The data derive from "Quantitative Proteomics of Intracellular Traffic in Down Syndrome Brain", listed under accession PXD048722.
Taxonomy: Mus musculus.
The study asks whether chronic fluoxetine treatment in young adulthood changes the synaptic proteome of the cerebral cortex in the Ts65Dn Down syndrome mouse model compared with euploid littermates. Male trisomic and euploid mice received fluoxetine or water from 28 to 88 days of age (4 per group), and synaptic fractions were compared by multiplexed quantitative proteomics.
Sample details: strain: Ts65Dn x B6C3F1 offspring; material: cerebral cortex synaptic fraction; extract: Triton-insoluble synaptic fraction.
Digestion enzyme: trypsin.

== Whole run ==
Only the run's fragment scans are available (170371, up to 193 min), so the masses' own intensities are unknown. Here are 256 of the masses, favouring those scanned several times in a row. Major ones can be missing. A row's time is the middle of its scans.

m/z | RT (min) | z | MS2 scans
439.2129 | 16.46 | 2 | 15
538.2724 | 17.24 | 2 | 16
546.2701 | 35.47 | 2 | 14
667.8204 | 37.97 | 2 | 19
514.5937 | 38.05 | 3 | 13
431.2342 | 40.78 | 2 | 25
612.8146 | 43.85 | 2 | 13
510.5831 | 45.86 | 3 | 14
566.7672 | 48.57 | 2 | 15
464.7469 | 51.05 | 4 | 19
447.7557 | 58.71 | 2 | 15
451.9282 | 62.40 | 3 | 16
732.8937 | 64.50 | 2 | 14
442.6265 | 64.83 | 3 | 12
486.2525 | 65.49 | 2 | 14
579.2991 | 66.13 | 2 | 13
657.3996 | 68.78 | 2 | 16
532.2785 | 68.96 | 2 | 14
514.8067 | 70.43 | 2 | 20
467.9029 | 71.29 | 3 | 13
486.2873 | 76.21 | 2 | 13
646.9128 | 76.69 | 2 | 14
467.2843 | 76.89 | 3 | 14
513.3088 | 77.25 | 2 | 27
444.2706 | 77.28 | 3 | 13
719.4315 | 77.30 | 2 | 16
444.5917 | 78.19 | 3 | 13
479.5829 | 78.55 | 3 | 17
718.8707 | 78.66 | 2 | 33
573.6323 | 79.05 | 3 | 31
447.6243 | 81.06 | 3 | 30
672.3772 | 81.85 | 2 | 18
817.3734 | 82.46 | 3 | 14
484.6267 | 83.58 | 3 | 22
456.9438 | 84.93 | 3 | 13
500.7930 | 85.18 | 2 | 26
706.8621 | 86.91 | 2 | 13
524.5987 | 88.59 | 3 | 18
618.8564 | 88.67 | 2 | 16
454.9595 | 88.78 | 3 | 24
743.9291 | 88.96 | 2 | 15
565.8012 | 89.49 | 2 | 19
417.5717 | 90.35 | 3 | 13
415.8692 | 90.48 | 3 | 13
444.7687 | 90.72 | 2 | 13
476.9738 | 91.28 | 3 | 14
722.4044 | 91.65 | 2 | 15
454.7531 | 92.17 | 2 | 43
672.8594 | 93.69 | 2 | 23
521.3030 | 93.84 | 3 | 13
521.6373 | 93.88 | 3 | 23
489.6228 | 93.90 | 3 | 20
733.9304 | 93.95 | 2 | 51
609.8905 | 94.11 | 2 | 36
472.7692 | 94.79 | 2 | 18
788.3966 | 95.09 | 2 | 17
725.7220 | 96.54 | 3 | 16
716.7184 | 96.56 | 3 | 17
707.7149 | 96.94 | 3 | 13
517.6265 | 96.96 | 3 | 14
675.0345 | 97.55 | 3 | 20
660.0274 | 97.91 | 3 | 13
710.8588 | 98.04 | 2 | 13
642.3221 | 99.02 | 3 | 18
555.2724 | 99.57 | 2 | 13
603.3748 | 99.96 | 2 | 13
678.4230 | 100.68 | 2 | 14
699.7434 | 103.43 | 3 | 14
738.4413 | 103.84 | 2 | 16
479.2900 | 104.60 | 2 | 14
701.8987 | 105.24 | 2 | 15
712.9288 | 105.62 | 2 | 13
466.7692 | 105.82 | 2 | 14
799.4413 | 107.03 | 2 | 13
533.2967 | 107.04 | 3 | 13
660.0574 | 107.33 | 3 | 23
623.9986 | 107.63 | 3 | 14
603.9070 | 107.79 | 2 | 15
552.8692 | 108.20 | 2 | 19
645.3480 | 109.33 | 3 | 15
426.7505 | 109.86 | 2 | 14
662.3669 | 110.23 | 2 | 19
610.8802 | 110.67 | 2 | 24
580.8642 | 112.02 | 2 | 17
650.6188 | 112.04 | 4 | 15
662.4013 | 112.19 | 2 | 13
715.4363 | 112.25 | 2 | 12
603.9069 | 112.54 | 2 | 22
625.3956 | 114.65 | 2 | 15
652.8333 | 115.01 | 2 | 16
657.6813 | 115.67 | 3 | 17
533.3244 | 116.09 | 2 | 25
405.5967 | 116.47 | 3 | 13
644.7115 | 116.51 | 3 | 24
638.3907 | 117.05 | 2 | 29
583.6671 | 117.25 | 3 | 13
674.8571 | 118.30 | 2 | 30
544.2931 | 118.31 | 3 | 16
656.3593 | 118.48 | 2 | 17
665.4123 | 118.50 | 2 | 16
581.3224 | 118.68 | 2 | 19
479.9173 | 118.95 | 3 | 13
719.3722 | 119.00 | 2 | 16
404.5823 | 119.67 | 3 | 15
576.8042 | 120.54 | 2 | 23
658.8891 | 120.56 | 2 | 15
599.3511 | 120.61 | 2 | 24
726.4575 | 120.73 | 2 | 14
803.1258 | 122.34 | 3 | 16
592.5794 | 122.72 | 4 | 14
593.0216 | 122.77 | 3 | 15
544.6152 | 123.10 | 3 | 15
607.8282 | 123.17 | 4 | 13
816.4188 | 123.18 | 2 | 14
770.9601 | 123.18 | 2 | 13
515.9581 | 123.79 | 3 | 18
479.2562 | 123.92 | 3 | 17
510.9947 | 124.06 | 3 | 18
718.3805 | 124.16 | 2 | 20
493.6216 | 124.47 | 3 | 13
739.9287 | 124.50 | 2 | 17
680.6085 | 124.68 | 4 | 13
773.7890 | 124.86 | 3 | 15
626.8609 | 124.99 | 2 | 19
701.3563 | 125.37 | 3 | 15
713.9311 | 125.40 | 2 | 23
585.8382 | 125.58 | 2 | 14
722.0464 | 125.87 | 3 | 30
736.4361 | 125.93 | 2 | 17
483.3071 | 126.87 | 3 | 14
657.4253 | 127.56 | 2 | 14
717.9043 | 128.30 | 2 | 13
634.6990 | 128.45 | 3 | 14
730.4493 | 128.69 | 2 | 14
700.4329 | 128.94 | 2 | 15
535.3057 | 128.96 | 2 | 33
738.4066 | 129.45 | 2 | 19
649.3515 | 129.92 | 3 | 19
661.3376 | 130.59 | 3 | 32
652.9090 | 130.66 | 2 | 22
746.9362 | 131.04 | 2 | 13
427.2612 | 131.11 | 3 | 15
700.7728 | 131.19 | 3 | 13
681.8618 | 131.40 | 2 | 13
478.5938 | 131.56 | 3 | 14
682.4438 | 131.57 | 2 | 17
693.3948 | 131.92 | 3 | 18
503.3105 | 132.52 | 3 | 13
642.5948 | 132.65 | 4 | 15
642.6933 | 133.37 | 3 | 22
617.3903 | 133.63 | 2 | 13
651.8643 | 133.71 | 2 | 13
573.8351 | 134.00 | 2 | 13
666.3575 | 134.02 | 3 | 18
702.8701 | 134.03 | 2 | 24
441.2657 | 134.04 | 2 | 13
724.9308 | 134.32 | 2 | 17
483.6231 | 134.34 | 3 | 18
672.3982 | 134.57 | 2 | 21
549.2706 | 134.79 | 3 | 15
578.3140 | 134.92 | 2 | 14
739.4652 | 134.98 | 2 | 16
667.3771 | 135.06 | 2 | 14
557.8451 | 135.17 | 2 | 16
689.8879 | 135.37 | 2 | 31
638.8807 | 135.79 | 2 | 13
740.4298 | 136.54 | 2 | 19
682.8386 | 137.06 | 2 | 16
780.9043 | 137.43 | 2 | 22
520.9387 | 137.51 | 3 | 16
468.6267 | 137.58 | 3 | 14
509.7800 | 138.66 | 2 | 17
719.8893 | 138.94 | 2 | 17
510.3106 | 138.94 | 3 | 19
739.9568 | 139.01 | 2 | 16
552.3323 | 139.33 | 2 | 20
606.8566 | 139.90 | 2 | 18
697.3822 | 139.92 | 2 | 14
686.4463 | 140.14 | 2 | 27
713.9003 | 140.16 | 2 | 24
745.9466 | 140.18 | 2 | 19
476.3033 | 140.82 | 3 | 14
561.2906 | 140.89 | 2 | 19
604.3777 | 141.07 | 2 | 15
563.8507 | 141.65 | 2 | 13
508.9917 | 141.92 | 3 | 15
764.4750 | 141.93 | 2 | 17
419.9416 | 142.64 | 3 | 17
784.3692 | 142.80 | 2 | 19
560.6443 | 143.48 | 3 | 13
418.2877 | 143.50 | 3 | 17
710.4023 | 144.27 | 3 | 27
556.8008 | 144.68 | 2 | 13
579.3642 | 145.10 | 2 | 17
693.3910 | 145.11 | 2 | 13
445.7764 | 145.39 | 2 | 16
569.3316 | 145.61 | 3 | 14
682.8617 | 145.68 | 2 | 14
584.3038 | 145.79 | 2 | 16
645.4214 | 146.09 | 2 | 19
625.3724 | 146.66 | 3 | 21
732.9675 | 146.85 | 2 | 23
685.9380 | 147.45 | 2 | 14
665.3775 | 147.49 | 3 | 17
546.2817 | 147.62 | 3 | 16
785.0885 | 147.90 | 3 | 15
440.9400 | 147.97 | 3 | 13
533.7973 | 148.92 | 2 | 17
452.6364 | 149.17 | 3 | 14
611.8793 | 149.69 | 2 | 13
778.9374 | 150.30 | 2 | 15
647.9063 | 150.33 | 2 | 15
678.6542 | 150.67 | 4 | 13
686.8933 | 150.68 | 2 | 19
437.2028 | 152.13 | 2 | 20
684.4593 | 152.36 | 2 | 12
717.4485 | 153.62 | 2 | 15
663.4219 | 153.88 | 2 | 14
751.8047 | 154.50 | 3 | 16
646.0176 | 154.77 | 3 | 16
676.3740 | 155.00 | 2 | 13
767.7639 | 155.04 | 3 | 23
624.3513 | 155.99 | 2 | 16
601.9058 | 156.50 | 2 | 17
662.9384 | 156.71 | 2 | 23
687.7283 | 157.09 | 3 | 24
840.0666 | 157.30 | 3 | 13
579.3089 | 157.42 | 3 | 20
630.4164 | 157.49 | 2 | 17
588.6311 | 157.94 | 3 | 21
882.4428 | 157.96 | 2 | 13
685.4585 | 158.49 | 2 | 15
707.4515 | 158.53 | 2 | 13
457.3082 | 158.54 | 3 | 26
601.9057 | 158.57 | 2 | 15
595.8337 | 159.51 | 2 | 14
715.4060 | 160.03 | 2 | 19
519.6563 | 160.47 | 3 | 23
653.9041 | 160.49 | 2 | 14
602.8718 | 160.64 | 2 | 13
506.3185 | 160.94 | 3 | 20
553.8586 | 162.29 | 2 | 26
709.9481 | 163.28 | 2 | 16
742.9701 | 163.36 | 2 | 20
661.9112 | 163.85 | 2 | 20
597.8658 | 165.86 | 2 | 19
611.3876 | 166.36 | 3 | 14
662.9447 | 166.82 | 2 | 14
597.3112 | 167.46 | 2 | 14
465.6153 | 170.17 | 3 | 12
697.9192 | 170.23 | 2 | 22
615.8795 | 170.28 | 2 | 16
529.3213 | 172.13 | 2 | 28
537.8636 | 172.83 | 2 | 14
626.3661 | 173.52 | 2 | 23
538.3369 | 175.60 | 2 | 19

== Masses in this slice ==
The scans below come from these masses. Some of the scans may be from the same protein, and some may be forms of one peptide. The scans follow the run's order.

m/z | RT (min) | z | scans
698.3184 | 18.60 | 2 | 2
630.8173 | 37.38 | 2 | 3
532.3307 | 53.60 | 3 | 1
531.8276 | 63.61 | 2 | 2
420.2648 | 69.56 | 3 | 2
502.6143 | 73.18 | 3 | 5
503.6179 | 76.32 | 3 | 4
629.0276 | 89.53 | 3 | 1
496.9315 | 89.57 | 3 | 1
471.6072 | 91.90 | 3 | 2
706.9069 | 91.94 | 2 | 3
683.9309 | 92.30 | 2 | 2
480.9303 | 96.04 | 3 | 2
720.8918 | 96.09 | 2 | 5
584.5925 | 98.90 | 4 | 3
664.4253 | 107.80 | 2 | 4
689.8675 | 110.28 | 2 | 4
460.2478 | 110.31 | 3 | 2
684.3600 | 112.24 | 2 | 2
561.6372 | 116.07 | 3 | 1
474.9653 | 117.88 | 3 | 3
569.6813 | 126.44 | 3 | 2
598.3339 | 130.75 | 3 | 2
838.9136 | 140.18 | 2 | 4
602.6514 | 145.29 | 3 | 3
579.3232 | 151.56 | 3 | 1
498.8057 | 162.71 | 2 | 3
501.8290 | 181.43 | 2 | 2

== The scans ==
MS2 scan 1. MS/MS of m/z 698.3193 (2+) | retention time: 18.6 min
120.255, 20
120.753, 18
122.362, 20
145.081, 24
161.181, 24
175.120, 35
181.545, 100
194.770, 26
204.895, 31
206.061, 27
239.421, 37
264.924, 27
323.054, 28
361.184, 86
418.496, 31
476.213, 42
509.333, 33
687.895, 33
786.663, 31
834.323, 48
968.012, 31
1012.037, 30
Leading candidate: [+304.2071]-AADGEGDDGER (0.90)
From: Voltage-dependent P/Q-type calcium channel subunit alpha-1A (Cacna1a, P97445)
Ion assignments:
y1	175.120
y3	361.184
y4	476.213
y8	834.323

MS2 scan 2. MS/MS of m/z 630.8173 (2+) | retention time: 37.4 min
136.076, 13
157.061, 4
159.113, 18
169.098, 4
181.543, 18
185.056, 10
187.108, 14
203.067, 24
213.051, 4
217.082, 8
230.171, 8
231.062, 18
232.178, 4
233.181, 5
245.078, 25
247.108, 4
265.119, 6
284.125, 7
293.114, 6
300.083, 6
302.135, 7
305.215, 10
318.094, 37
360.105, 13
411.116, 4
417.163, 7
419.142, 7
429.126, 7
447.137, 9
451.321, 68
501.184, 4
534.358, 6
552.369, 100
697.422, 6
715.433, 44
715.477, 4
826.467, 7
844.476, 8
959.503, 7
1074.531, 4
Leading candidate: no peptide assigned

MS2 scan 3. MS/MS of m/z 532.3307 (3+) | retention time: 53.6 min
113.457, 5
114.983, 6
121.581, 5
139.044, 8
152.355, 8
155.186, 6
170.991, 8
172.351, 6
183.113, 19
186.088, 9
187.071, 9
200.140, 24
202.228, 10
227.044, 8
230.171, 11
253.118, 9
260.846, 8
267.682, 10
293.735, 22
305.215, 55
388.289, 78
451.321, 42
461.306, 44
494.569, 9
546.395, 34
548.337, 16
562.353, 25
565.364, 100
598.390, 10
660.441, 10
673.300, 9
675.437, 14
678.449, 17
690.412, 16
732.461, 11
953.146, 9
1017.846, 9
Leading candidate: LK[+304.2071]EGANINK[+304.2071] (0.99)
From: Kinesin-like protein KIF1A (Kif1a, P33173) (or a close relative)
Ion assignments:
y1	451.321
y2	565.364
y3	678.449
b2	546.395
b3	675.437
b4	732.461
y2-NH3	548.337
y3-H2O	660.441
internal K[+304.2071]EGA	690.412
tag ion	305.215

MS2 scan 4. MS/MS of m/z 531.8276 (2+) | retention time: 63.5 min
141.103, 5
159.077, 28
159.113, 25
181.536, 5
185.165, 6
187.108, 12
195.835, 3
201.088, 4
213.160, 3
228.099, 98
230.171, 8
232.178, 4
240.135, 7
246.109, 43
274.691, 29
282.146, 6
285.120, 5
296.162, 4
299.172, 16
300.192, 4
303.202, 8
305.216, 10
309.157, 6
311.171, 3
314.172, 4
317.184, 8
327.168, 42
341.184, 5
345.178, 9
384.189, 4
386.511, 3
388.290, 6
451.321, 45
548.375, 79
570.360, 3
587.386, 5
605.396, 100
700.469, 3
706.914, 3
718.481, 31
Leading candidate: SASVLGPK[+304.2071] (0.99)
From: Voltage-dependent P/Q-type calcium channel subunit alpha-1A (Cacna1a, P97445)
Ion assignments:
y1	451.321
y2	548.375
y3	605.396
y4	718.481
b2	159.077
b3	246.109
b4	345.178
y3-H2O	587.386
y4-H2O	700.469
b3-H2O	228.099
b4-H2O	327.168
a4	317.184
internal SV-CO	159.113
internal VL-CO	185.165
internal SV	187.108
internal VL	213.160
internal SVL	300.192
tag ion	305.216

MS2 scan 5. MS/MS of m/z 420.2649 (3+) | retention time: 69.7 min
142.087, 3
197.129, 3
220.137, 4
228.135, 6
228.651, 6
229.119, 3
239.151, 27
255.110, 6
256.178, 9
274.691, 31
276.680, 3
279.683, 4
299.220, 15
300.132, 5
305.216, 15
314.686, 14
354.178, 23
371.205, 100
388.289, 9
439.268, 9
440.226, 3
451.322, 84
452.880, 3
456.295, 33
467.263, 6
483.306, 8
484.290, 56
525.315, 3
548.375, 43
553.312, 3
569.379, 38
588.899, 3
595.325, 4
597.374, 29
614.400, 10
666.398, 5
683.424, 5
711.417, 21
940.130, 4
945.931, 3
Leading candidate: VRDLLNPK[+304.2071] (0.99)
From: Kinesin-like protein KIF1A (Kif1a, P33173) (or a close relative)
Ion assignments:
y1	451.322
y2	548.375
y2++	274.691
b2	256.178
b3	371.205
b4	484.290
b5	597.374
b6	711.417
b2-NH3	239.151
b3-NH3	354.178
b4-NH3	467.263
a4	456.295
a5	569.379
a6	683.424
internal LN	228.135
internal DL	229.119
tag ion	305.216

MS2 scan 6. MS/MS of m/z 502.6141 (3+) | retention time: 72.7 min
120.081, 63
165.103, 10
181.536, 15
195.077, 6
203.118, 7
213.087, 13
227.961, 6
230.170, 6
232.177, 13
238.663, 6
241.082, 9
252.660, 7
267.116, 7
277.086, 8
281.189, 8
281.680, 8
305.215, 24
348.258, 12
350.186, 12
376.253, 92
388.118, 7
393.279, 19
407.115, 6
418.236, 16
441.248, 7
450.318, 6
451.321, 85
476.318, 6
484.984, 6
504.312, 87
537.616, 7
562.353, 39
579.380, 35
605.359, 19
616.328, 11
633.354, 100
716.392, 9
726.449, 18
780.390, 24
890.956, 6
Leading candidate: [+304.2071]-AQEM[+15.9949]FQK[+304.2071] (0.99)
From: Voltage-dependent P/Q-type calcium channel subunit alpha-1A (Cacna1a, P97445)
Ion assignments:
y1	451.321
y2	579.380
y3	726.449
b1	376.253
b2	504.312
b3	633.354
b4	780.390
y2-NH3	562.353
y2-NH3++	281.680
b3-NH3	616.328
b4-CH4SO	716.392
a1	348.258
a2	476.318
a3	605.359
internal EM[+15.9949]	277.086
F immonium	120.081
tag ion	305.215

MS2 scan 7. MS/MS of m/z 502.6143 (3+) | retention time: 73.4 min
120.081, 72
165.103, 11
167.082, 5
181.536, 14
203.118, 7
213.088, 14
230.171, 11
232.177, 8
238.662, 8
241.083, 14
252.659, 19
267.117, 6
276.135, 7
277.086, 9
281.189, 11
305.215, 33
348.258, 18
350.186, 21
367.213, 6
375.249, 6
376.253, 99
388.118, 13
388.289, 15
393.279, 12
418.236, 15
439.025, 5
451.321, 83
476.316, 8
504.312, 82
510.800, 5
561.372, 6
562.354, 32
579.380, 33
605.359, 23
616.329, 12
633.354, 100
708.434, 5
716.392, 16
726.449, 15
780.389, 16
Same precursor as scan 6. Shared peaks include that scan's b1, b2, b3, b4, y1, y2 and y3.
Leading candidate: [+304.2071]-AQEM[+15.9949]FQK[+304.2071] (0.99)
From: Voltage-dependent P/Q-type calcium channel subunit alpha-1A (Cacna1a, P97445)
Ion assignments:
y1	451.321
y2	579.380
y3	726.449
b1	376.253
b2	504.312
b3	633.354
b4	780.389
y2-H2O	561.372
y2-NH3	562.354
y3-H2O	708.434
b3-NH3	616.329
b4-CH4SO	716.392
a1	348.258
a2	476.316
a3	605.359
internal FQ	276.135
internal EM[+15.9949]	277.086
F immonium	120.081
tag ion	305.215

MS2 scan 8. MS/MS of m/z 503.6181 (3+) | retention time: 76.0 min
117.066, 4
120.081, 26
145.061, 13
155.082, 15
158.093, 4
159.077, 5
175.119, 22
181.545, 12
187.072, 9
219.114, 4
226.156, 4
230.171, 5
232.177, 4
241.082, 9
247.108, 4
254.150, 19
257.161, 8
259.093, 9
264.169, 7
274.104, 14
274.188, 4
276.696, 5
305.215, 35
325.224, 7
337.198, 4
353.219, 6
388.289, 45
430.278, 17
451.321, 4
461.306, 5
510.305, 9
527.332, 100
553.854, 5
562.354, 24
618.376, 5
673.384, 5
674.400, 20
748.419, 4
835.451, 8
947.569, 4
Leading candidate: SGEEK[+304.2071]FPGVVR (0.99)
From: Ubiquitin carboxyl-terminal hydrolase CYLD (Cyld, Q80TQ2)
Ion assignments:
y1	175.119
y2	274.188
y4	430.278
y5	527.332
y5++	264.169
y6	674.400
y7++	553.854
y8++	618.376
b2	145.061
b3	274.104
b5	835.451
y1-NH3	158.093
y2-NH3	257.161
y5-NH3	510.305
a2	117.066
internal PG	155.082
internal GE-CO	159.077
internal GE	187.072
internal EE-H2O	241.082
internal PGV	254.150
internal EE	259.093
internal PGVV	353.219
internal EK[+304.2071]	562.354
internal GEEK[+304.2071]	748.419
F immonium	120.081
tag ion	305.215

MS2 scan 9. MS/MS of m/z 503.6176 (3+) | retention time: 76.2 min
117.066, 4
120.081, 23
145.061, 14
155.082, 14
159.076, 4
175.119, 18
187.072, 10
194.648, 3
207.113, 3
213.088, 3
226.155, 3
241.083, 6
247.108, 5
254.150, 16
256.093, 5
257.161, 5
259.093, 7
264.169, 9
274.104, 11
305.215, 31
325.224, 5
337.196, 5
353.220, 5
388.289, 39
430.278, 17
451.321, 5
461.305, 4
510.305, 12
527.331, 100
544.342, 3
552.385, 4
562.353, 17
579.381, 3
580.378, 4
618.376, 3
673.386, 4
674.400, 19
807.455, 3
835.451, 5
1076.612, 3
The same precursor as scan 8 and at about the same time. Recurring here: scan 8's b3, b5, y1, y4, y5, y5++, y6 and y8++.
Leading candidate: SGEEK[+304.2071]FPGVVR (0.99)
From: Ubiquitin carboxyl-terminal hydrolase CYLD (Cyld, Q80TQ2)
Ion assignments:
y1	175.119
y4	430.278
y5	527.331
y5++	264.169
y6	674.400
y8++	618.376
b2	145.061
b3	274.104
b5	835.451
y2-NH3	257.161
y5-NH3	510.305
b3-H2O	256.093
a2	117.066
a5	807.455
internal PG	155.082
internal GE-CO	159.076
internal GE	187.072
internal EE-H2O	241.083
internal PGV	254.150
internal EE	259.093
internal PGVV	353.220
internal EK[+304.2071]-H2O	544.342
internal K[+304.2071]F-CO	552.385
internal EK[+304.2071]	562.353
internal K[+304.2071]F	580.378
F immonium	120.081
tag ion	305.215

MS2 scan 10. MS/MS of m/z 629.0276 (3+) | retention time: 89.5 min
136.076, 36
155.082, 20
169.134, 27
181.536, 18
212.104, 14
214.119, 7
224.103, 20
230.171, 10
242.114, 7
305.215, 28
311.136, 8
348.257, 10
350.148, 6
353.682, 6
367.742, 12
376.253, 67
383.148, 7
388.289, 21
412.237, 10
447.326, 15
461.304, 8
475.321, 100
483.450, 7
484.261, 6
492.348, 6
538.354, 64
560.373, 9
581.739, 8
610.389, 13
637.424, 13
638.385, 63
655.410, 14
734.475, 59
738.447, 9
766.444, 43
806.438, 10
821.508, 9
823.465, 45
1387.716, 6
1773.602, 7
Leading candidate: [+304.2071]-AVYQGPGSSPVK[+304.2071]S (0.99)
From: Catechol O-methyltransferase (Comt, O88587)
Ion assignments:
y2	538.354
y3	637.424
y4	734.475
y4++	367.742
y5	821.508
b1	376.253
b2	475.321
b3	638.385
b4	766.444
b5	823.465
b5-NH3	806.438
a1	348.257
a2	447.326
a3	610.389
a4	738.447
internal GP	155.082
internal GPG	212.104
internal PGS-H2O	224.103
internal PGS	242.114
Y immonium	136.076
tag ion	305.215

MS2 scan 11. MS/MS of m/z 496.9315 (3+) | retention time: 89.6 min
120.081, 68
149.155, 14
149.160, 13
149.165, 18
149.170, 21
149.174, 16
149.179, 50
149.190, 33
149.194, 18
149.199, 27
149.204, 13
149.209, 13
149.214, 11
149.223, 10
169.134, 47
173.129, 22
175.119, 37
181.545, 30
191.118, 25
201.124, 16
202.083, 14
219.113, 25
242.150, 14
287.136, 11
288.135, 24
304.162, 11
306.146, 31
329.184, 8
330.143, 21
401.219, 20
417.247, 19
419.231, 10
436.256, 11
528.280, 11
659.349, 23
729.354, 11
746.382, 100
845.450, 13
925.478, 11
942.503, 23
Leading candidate: FASLQPVSNQIER (0.99)
From: Ubiquitin carboxyl-terminal hydrolase CYLD (Cyld, Q80TQ2)
Ion assignments:
y1	175.119
y2	304.162
y3	417.247
y5	659.349
y6	746.382
y7	845.450
y8	942.503
b2	219.113
b3	306.146
b4	419.231
y2-NH3	287.136
y4-NH3	528.280
y6-NH3	729.354
y8-NH3	925.478
b3-H2O	288.135
b4-H2O	401.219
a2	191.118
internal SL-CO	173.129
internal SL	201.124
internal SN	202.083
internal LQ	242.150
internal SLQ	329.184
internal SNQ	330.143
F immonium	120.081

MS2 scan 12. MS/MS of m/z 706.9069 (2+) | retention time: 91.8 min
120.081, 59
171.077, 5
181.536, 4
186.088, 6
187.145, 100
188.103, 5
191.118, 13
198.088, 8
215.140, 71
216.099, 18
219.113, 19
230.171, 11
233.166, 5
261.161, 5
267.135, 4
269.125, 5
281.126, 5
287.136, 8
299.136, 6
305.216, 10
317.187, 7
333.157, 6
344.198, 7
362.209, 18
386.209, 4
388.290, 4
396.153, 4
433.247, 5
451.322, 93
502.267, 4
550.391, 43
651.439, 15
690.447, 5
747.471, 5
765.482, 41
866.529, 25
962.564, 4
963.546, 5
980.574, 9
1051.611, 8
Leading candidate: TLFANTGGTVK[+304.2071] (0.99)
From: Polypyrimidine tract-binding protein 2 (Ptbp2, Q91Z31)
Ion assignments:
y1	451.322
y2	550.391
y3	651.439
y5	765.482
y6	866.529
y7	980.574
y8	1051.611
b2	215.140
b3	362.209
b4	433.247
y4-H2O	690.447
y5-H2O	747.471
y7-H2O	962.564
y7-NH3	963.546
b3-H2O	344.198
a2	187.145
internal AN	186.088
internal NT-CO	188.103
internal FA-CO	191.118
internal NT-H2O	198.088
internal NT	216.099
internal FA	219.113
internal LF-CO	233.166
internal LF	261.161
internal ANT-H2O	269.125
internal ANT	287.136
internal FAN	333.157
F immonium	120.081
tag ion	305.216

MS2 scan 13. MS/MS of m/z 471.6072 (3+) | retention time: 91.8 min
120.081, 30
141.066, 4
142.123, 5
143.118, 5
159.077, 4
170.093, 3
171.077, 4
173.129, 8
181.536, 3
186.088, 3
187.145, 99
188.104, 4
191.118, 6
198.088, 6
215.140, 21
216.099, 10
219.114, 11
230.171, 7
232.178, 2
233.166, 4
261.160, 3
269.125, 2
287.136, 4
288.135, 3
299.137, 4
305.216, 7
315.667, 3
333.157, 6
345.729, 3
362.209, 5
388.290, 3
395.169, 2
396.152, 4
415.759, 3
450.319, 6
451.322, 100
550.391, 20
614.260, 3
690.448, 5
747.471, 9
Leading candidate: TLFANTGGTVK[+304.2071] (0.50); another sequence or form (0.50)
From: Polypyrimidine tract-binding protein 2 (Ptbp2, Q91Z31), if the peptide is right
Ion assignments:
y1	451.322
y2	550.391
b2	215.140
b3	362.209
y4-H2O	690.448
y4-H2O++	345.729
y5-H2O	747.471
a2	187.145
internal TG-H2O	141.066
internal TG	159.077
internal AN	186.088
internal NT-CO	188.104
internal FA-CO	191.118
internal NT-H2O	198.088
internal NT	216.099
internal FA	219.114
internal LF-CO	233.166
internal LF	261.160
internal ANT-H2O	269.125
internal ANT	287.136
internal FAN	333.157
F immonium	120.081
tag ion	305.216

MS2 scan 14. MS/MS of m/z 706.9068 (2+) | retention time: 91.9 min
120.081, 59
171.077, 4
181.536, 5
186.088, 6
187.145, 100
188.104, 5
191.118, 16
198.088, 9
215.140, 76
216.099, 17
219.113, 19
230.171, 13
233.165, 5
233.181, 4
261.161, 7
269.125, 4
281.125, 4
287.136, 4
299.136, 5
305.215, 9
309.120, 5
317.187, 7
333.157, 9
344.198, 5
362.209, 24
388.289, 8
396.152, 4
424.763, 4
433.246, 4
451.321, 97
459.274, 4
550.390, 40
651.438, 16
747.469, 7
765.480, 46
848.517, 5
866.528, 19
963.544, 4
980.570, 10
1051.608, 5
Same precursor as scan 12 and at about the same time. Shared peaks include scan 12's b4, y1, y2, y3, y5, y6, y7 and y8.
Leading candidate: TLFANTGGTVK[+304.2071] (0.99)
From: Polypyrimidine tract-binding protein 2 (Ptbp2, Q91Z31)
Ion assignments:
y1	451.321
y2	550.390
y3	651.438
y5	765.480
y6	866.528
y7	980.570
y8	1051.608
b2	215.140
b3	362.209
b4	433.246
y5-H2O	747.469
y6-H2O	848.517
y6-H2O++	424.763
y7-NH3	963.544
b3-H2O	344.198
a2	187.145
internal AN	186.088
internal NT-CO	188.104
internal FA-CO	191.118
internal NT-H2O	198.088
internal NT	216.099
internal FA	219.113
internal LF-CO	233.165
internal LF	261.161
internal ANT-H2O	269.125
internal ANT	287.136
internal FAN	333.157
F immonium	120.081
tag ion	305.215

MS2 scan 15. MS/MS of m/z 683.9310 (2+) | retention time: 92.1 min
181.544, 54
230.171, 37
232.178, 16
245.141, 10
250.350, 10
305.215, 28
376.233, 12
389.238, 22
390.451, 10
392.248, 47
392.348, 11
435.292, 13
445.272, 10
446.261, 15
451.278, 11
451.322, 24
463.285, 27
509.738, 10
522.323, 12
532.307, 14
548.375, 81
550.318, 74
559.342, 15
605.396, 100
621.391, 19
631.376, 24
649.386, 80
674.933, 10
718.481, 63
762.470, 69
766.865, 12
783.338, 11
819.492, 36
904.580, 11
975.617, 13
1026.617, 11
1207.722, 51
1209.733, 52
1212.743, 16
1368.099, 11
Compared with scan 4, the neutral mass is about 304.21 Da heavier. The peaks in common include that scan's y1, y2, y3 and y4. Shifted by that mass: that scan's b2 to 463.285, b3 to 550.318, b4 to 649.386.
Leading candidate: [+304.2071]-SASVLGPK[+304.2071] (0.99)
From: Voltage-dependent P/Q-type calcium channel subunit alpha-1A (Cacna1a, P97445)
Ion assignments:
y1	451.322
y2	548.375
y3	605.396
y4	718.481
y6	904.580
y7	975.617
b1	392.248
b2	463.285
b3	550.318
b4	649.386
b5	762.470
b6	819.492
b2-H2O	445.272
b3-H2O	532.307
b4-H2O	631.376
a2	435.292
a3	522.323
a4	621.391
parent-H2O++	674.933
tag ion	305.215

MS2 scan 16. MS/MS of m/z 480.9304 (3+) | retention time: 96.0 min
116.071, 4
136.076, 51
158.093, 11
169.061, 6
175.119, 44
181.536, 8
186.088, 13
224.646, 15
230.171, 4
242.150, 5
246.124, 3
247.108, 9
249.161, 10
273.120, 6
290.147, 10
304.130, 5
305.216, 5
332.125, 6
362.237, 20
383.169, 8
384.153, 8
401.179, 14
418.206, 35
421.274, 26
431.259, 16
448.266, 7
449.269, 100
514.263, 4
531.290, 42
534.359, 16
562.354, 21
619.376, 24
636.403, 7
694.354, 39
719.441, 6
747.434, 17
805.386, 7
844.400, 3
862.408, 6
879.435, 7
Leading candidate: [+304.2071]-GSIGQYIQDR (0.99)
From: Ubiquitin carboxyl-terminal hydrolase CYLD (Cyld, Q80TQ2)
Ion assignments:
y1	175.119
y2	290.147
y3	418.206
y4	531.290
y5	694.354
y7	879.435
b1	362.237
b2	449.269
b3	562.354
b4	619.376
b5	747.434
y1-NH3	158.093
y2-NH3	273.120
y3-NH3	401.179
y4-NH3	514.263
y6-NH3	805.386
y7-NH3	862.408
b2-H2O	431.259
a2	421.274
a3	534.359
a5	719.441
internal GQ	186.088
internal IQ	242.150
Y immonium	136.076
tag ion	305.216

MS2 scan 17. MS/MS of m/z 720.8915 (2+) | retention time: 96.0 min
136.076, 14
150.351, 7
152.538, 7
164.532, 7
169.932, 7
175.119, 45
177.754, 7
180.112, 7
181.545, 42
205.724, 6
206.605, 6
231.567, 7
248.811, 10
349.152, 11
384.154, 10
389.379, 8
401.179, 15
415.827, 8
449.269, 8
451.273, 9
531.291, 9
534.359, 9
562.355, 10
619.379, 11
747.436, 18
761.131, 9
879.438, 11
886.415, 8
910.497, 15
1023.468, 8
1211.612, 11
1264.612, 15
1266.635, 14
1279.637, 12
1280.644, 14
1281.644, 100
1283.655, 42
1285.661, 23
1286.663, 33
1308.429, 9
The same neutral mass as scan 16, in a different charge state and at about the same time. Shared peaks include scan 16's b2, b3, b4, b5, y1, y4 and y7.
Leading candidate: [+304.2071]-GSIGQYIQDR (0.99)
From: Ubiquitin carboxyl-terminal hydrolase CYLD (Cyld, Q80TQ2)
Ion assignments:
y1	175.119
y4	531.291
y7	879.438
b2	449.269
b3	562.355
b4	619.379
b5	747.436
b6	910.497
y3-NH3	401.179
a3	534.359
internal GQY	349.152
Y immonium	136.076

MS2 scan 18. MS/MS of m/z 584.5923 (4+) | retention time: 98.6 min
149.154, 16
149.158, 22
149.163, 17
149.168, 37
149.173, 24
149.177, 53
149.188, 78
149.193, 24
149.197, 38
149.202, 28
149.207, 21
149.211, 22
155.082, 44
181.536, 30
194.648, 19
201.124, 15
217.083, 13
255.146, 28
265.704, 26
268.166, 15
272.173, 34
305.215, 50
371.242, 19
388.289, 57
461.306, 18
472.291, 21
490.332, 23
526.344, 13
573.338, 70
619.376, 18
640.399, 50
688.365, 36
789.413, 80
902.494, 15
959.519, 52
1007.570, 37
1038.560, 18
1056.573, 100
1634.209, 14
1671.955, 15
Leading candidate: K[+304.2071]GEK[+304.2071]DIPGLTDTTVPR (0.85); [+304.2071]-KGEK[+304.2071]DIPGLTDTTVPR (0.15)
These differ only in where the modification sits.
From: Small ribosomal subunit protein eS6 (Rps6, P62754)
Ion assignments (top candidate):
y2	272.173
y3	371.242
y4	472.291
y5	573.338
y6	688.365
y7	789.413
y8	902.494
y9	959.519
y10	1056.573
b2	490.332
b3	619.376
b4++	526.344
b6++	640.399
y2-NH3	255.146
y10-H2O	1038.560
internal PG	155.082
internal TV	201.124
internal TD	217.083
internal IPG	268.166
tag ion	305.215

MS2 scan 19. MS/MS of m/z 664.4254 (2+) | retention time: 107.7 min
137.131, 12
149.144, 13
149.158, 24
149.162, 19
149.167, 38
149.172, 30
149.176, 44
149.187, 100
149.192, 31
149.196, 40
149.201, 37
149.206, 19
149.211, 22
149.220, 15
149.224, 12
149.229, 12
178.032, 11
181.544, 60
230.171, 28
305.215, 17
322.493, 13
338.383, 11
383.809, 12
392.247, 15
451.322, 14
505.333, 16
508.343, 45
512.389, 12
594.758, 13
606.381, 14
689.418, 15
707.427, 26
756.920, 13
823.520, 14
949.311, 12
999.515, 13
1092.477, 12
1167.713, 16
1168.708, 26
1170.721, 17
Leading candidate: [+304.2071]-SLTTLGK[+304.2071] (0.85); another sequence or form (0.15)
From: Kinesin-like protein KIF1A (Kif1a, P33173) (or a close relative)
Ion assignments:
y1	451.322
y2	508.343
y5	823.520
b1	392.247
b2	505.333
b3	606.381
b4	707.427
b4-H2O	689.418
tag ion	305.215

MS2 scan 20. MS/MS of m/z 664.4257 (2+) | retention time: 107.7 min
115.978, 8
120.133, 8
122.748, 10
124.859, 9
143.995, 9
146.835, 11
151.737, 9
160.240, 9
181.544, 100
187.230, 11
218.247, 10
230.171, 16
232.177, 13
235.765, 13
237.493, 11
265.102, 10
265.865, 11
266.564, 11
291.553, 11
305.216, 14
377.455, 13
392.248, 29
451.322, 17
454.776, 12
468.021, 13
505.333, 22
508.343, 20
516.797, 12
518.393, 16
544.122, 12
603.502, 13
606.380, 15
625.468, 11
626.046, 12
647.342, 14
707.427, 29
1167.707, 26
Same precursor as scan 19 and at about the same time. Recurring here: that scan's b1, b2, b3, b4, y1 and y2.
Leading candidate: [+304.2071]-SLTTLGK[+304.2071] (0.80); another sequence or form (0.20)
From: Kinesin-like protein KIF1A (Kif1a, P33173) (or a close relative), if the peptide is right
Ion assignments:
y1	451.322
y2	508.343
b1	392.248
b2	505.333
b3	606.380
b4	707.427
tag ion	305.216

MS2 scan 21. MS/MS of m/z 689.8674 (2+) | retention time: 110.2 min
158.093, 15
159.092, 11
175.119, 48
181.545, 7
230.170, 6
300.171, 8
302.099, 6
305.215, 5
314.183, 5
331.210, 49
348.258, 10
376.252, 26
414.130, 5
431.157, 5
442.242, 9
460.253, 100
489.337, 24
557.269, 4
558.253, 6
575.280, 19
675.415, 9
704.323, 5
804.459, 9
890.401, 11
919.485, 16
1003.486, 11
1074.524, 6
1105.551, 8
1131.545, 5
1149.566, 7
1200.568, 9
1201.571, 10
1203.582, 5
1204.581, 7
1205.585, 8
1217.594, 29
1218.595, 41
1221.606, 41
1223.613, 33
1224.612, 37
Leading candidate: [+304.2071]-ALWEDEGVR (0.99)
From: Guanine nucleotide-binding protein G(s) subunit alpha isoforms XLas (Gnas, Q6R0H7)
Ion assignments:
y1	175.119
y3	331.210
y4	460.253
y5	575.280
y6	704.323
y7	890.401
y8	1003.486
b1	376.252
b2	489.337
b3	675.415
b4	804.459
b5	919.485
b7	1105.551
y1-NH3	158.093
y3-NH3	314.183
y4-H2O	442.242
y5-H2O	557.269
y5-NH3	558.253
a1	348.258
internal LW	300.171
internal DEG	302.099
internal WED	431.157
W immonium	159.092
tag ion	305.215

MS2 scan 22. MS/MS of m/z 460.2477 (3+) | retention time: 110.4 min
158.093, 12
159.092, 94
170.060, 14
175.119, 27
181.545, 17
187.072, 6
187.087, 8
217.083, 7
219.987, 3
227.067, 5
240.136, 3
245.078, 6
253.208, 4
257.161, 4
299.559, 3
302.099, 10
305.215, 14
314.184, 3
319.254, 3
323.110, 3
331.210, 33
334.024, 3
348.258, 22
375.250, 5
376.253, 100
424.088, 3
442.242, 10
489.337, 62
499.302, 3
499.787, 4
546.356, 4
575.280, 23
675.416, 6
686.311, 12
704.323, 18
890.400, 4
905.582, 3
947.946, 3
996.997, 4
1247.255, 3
The same neutral mass as scan 21, in a different charge state and at about the same time. The peaks in common include that scan's b1, b2, b3, y1, y3, y5, y6 and y7.
Leading candidate: [+304.2071]-ALWEDEGVR (0.99)
From: Guanine nucleotide-binding protein G(s) subunit alpha isoforms XLas (Gnas, Q6R0H7)
Ion assignments:
y1	175.119
y3	331.210
y5	575.280
y6	704.323
y7	890.400
b1	376.253
b2	489.337
b3	675.416
y1-NH3	158.093
y2-NH3	257.161
y3-NH3	314.184
y4-H2O	442.242
y6-H2O	686.311
a1	348.258
internal EG	187.072
internal ED-CO	217.083
internal ED-H2O	227.067
internal ED	245.078
internal DEG	302.099
W immonium	159.092
tag ion	305.215

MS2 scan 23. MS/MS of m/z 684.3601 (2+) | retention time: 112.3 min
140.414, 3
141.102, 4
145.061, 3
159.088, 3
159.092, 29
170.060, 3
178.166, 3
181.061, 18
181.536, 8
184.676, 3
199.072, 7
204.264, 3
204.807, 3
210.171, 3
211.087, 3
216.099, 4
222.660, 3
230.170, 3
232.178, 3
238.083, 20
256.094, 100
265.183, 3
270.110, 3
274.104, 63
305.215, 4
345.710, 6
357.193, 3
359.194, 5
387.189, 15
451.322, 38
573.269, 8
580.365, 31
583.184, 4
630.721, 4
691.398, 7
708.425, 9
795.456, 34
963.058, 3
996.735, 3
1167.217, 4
Leading candidate: [+42.0106]-SSGLWSQEK[+304.2071] (0.99)
From: Ubiquitin carboxyl-terminal hydrolase CYLD (Cyld, Q80TQ2)
Ion assignments:
y1	451.322
y2	580.365
y3	708.425
y4	795.456
b3	274.104
b4	387.189
b5	573.269
y3-NH3	691.398
b2-H2O	199.072
b3-H2O	256.094
a4	359.194
internal SG	145.061
internal SQ	216.099
internal GLW	357.193
W immonium	159.092
tag ion	305.215

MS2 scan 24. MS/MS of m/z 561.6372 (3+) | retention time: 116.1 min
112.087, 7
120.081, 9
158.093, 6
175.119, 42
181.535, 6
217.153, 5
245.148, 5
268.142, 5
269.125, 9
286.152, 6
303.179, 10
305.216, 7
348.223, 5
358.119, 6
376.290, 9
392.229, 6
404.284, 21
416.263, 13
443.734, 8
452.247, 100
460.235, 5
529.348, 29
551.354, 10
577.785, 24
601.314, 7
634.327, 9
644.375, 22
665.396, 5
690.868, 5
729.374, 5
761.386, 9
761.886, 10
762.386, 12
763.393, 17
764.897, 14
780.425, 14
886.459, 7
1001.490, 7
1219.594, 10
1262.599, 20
Leading candidate: [+304.2071]-VFNDCRDIIQR (0.99)
From: Guanine nucleotide-binding protein G(s) subunit alpha isoforms XLas (Gnas, Q6R0H7) (or a close relative)
Ion assignments:
y1	175.119
y2	303.179
y3	416.263
y4	529.348
y5	644.375
y7++	452.247
b1	404.284
b2	551.354
b3	665.396
b4	780.425
b7++	577.785
b8++	634.327
b9++	690.868
y1-NH3	158.093
y2-NH3	286.152
y6-NH3++	392.229
y7-NH3	886.459
y7-NH3++	443.734
y8-NH3	1001.490
y10-NH3	1262.599
b4-NH3	763.393
a1	376.290
R-NH3 immonium	112.087
F immonium	120.081
tag ion	305.216

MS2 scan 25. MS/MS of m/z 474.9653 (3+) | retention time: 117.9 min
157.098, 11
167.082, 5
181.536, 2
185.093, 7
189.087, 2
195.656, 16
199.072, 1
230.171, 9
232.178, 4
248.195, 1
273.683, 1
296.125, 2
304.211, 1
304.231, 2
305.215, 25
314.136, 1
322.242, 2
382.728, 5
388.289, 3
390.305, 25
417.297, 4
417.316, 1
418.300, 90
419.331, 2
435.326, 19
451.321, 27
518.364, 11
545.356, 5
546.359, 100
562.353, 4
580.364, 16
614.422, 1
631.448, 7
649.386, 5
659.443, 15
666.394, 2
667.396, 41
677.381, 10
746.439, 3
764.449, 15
Leading candidate: [+304.2071]-IQLPSEK[+304.2071] (0.99)
From: Gamma-aminobutyric acid receptor-associated protein-like 2 (Gabarapl2, P60521)
Ion assignments:
y1	451.321
y2	580.364
y3	667.396
y4	764.449
y4++	382.728
b1	418.300
b2	546.359
b3	659.443
y2-H2O	562.353
y3-H2O	649.386
y4-H2O	746.439
a1	390.305
a2	518.364
a3	631.448
internal PS-CO	157.098
internal PS-H2O	167.082
internal PS	185.093
internal PSE-H2O	296.125
internal PSE	314.136
tag ion	305.215

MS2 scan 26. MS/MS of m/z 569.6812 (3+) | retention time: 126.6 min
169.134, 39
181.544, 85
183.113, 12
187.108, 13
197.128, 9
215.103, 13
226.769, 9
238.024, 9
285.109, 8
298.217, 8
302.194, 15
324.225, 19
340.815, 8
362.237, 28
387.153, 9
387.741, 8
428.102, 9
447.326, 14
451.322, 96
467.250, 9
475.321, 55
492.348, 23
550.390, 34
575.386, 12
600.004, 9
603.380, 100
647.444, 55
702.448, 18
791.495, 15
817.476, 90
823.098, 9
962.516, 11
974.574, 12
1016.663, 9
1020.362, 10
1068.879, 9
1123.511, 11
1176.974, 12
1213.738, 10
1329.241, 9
Leading candidate: [+304.2071]-GLQVDVGSPVK[+304.2071] (0.99)
From: Ubiquitin carboxyl-terminal hydrolase CYLD (Cyld, Q80TQ2)
Ion assignments:
y1	451.322
y2	550.390
y3	647.444
y3++	324.225
y5	791.495
b1	362.237
b2	475.321
b3	603.380
b4	702.448
b5	817.476
y5-NH3++	387.741
a2	447.326
a3	575.386
internal PV-CO	169.134
internal VD-CO	187.108
internal PV	197.128
internal VD	215.103

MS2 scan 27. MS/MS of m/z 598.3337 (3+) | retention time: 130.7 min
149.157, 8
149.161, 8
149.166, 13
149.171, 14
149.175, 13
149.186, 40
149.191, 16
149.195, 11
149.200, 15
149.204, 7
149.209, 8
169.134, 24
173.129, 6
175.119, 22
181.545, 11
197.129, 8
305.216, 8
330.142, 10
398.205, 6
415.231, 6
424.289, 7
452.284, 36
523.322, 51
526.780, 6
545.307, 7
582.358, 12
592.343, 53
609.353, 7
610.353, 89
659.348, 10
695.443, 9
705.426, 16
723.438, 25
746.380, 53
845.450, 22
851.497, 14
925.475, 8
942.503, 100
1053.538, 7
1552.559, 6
Compared with scan 11, this peptide measures about 304.21 Da heavier. Recurring here: that scan's y1, y5, y6, y7 and y8. Moved by the same mass: that scan's b2 to 523.322, b3 to 610.353, b4 to 723.438.
Leading candidate: [+304.2071]-FASLQPVSNQIER (0.99)
From: Ubiquitin carboxyl-terminal hydrolase CYLD (Cyld, Q80TQ2)
Ion assignments:
y1	175.119
y4	545.307
y5	659.348
y6	746.380
y7	845.450
y8	942.503
b1	452.284
b2	523.322
b3	610.353
b4	723.438
b5	851.497
y8-NH3	925.475
y9-NH3	1053.538
y9-H2O++	526.780
b3-H2O	592.343
b4-H2O	705.426
a1	424.289
a3	582.358
a4	695.443
internal PV-CO	169.134
internal PV	197.129
internal SNQ	330.142
internal PVSN	398.205
tag ion	305.216

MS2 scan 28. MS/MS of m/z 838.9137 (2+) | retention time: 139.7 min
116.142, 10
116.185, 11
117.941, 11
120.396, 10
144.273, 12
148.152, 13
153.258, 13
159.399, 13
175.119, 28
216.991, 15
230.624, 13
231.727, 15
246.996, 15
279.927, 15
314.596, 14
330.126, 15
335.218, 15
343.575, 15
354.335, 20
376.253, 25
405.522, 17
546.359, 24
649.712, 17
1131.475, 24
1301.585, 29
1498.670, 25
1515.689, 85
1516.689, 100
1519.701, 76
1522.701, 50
Leading candidate: not identified

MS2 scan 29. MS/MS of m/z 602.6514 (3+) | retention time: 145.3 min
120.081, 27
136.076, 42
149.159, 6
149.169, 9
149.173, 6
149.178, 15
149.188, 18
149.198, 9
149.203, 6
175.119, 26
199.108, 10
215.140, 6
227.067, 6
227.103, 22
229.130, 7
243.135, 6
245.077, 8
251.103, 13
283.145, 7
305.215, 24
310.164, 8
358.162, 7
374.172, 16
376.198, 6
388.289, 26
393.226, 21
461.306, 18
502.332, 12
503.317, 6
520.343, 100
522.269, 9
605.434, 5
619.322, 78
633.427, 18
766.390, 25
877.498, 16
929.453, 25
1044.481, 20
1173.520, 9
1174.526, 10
Leading candidate: SK[+304.2071]IEDYFPEFAR (0.99)
From: Guanine nucleotide-binding protein G(s) subunit alpha isoforms XLas (Gnas, Q6R0H7)
Ion assignments:
y1	175.119
y3	393.226
y4	522.269
y5	619.322
y5++	310.164
y6	766.390
y7	929.453
y8	1044.481
y9	1173.520
b2	520.343
b3	633.427
b5	877.498
y2-NH3	229.130
y3-NH3	376.198
b2-H2O	502.332
b2-NH3	503.317
a3	605.434
internal PE-CO	199.108
internal IE-CO	215.140
internal ED-H2O	227.067
internal PE	227.103
internal IE	243.135
internal ED	245.077
internal IED	358.162
internal FPE	374.172
F immonium	120.081
Y immonium	136.076
tag ion	305.215
y9 isotope	1174.526

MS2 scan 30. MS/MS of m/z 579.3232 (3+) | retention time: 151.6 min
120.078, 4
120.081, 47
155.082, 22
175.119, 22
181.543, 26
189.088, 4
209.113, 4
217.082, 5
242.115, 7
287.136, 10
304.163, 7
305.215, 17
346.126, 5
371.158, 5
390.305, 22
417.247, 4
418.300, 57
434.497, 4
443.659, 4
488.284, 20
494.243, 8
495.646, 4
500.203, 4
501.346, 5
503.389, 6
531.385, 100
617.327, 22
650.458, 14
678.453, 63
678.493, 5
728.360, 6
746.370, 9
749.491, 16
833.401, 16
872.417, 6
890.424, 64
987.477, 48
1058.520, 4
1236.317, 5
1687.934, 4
Leading candidate: [+304.2071]-ILFAPGSEEAIER (0.99)
From: Kinesin-like protein KIF1A (Kif1a, P33173)
Ion assignments:
y1	175.119
y2	304.163
y3	417.247
y4	488.284
y5	617.327
y6	746.370
y7	833.401
y8	890.424
y9	987.477
y9++	494.243
y10	1058.520
b1	418.300
b2	531.385
b3	678.453
b4	749.491
y2-NH3	287.136
y6-H2O	728.360
y8-H2O	872.417
a1	390.305
a2	503.389
a3	650.458
internal PG	155.082
internal SE-CO	189.088
internal SE	217.082
internal PGS	242.115
internal SEE	346.126
internal PGSE	371.158
internal PGSEE	500.203
F immonium	120.081
tag ion	305.215

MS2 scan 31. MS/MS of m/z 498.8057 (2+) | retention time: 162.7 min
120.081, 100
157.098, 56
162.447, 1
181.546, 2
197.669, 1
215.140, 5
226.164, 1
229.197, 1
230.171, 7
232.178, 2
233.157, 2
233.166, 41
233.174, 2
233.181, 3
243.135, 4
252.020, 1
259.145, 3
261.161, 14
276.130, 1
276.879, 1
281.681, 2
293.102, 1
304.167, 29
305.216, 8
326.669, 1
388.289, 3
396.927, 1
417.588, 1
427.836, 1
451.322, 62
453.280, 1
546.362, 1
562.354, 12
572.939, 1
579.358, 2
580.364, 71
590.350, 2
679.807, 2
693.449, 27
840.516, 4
Leading candidate: not identified

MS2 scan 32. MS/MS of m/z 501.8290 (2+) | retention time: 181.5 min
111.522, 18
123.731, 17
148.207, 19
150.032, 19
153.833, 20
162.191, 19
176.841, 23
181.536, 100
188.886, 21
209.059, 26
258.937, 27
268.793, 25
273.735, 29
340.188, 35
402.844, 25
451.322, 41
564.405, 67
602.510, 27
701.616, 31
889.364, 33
Leading candidate: no peptide assigned

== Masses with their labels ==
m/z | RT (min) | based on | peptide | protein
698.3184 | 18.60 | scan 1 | [+304.2071]-AADGEGDDGER | Cacna1a
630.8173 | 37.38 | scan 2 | unassigned | -
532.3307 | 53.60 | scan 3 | LK[+304.2071]EGANINK[+304.2071] | Kif1a (or a close relative)
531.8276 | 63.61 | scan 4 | SASVLGPK[+304.2071] | Cacna1a
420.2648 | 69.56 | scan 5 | VRDLLNPK[+304.2071] | Kif1a (or a close relative)
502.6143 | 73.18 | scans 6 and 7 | [+304.2071]-AQEM[+15.9949]FQK[+304.2071] | Cacna1a
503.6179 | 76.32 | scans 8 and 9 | SGEEK[+304.2071]FPGVVR | Cyld
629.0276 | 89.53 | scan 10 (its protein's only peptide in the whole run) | [+304.2071]-AVYQGPGSSPVK[+304.2071]S | Comt (rests on one peptide)
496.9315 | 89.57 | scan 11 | FASLQPVSNQIER | Cyld
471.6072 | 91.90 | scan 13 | TLFANTGGTVK[+304.2071] (only a guess) | Ptbp2, if the peptide is right
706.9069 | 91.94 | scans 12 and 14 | TLFANTGGTVK[+304.2071] | Ptbp2
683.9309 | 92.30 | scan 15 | [+304.2071]-SASVLGPK[+304.2071] | Cacna1a
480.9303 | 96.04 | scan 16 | [+304.2071]-GSIGQYIQDR | Cyld
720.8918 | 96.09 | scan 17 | [+304.2071]-GSIGQYIQDR | Cyld
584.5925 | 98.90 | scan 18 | K[+304.2071]GEK[+304.2071]DIPGLTDTTVPR (site uncertain) | Rps6
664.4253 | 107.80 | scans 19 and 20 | [+304.2071]-SLTTLGK[+304.2071] | Kif1a (or a close relative)
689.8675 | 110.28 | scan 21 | [+304.2071]-ALWEDEGVR | Gnas
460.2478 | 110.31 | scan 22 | [+304.2071]-ALWEDEGVR | Gnas
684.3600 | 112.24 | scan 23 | [+42.0106]-SSGLWSQEK[+304.2071] | Cyld
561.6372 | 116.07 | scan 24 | [+304.2071]-VFNDCRDIIQR | Gnas (or a close relative)
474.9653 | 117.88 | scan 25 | [+304.2071]-IQLPSEK[+304.2071] | Gabarapl2
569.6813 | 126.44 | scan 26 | [+304.2071]-GLQVDVGSPVK[+304.2071] | Cyld
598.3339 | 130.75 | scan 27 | [+304.2071]-FASLQPVSNQIER | Cyld
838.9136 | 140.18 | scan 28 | unassigned | -
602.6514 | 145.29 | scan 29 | SK[+304.2071]IEDYFPEFAR | Gnas
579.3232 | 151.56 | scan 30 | [+304.2071]-ILFAPGSEEAIER | Kif1a
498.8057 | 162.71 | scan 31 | unassigned | -
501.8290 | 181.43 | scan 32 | unassigned | -

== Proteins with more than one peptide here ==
- Scans 1, 4, 6, 7 and 15: 3 peptides of Voltage-dependent P/Q-type calcium channel subunit alpha-1A (Cacna1a, P97445). These scans cover residues 956-966, 1987-1993 and 2076-2083 of its 2368 residues.
- Scans 3, 5, 19 and 30: 4 peptides of Kinesin-like protein KIF1A (Kif1a, P33173). These scans cover residues 154-161, 265-280 and 424-436 of its 1695 residues. 3 of the peptides could also come from a close relative. Scan 20 may belong here too.
- Scans 8, 9, 11, 16, 17, 23, 26 and 27: 5 peptides of Ubiquitin carboxyl-terminal hydrolase CYLD (Cyld, Q80TQ2). These scans cover residues 2-10, 44-53, 122-132, 137-147 and 541-553 of its 952 residues.
- Scans 21, 22, 24 and 29: 3 peptides of Guanine nucleotide-binding protein G(s) subunit alpha isoforms XLas (Gnas, Q6R0H7). These scans cover residues 891-899, 1045-1056 and 1114-1124 of its 1133 residues. 1 of the peptides could also come from a close relative.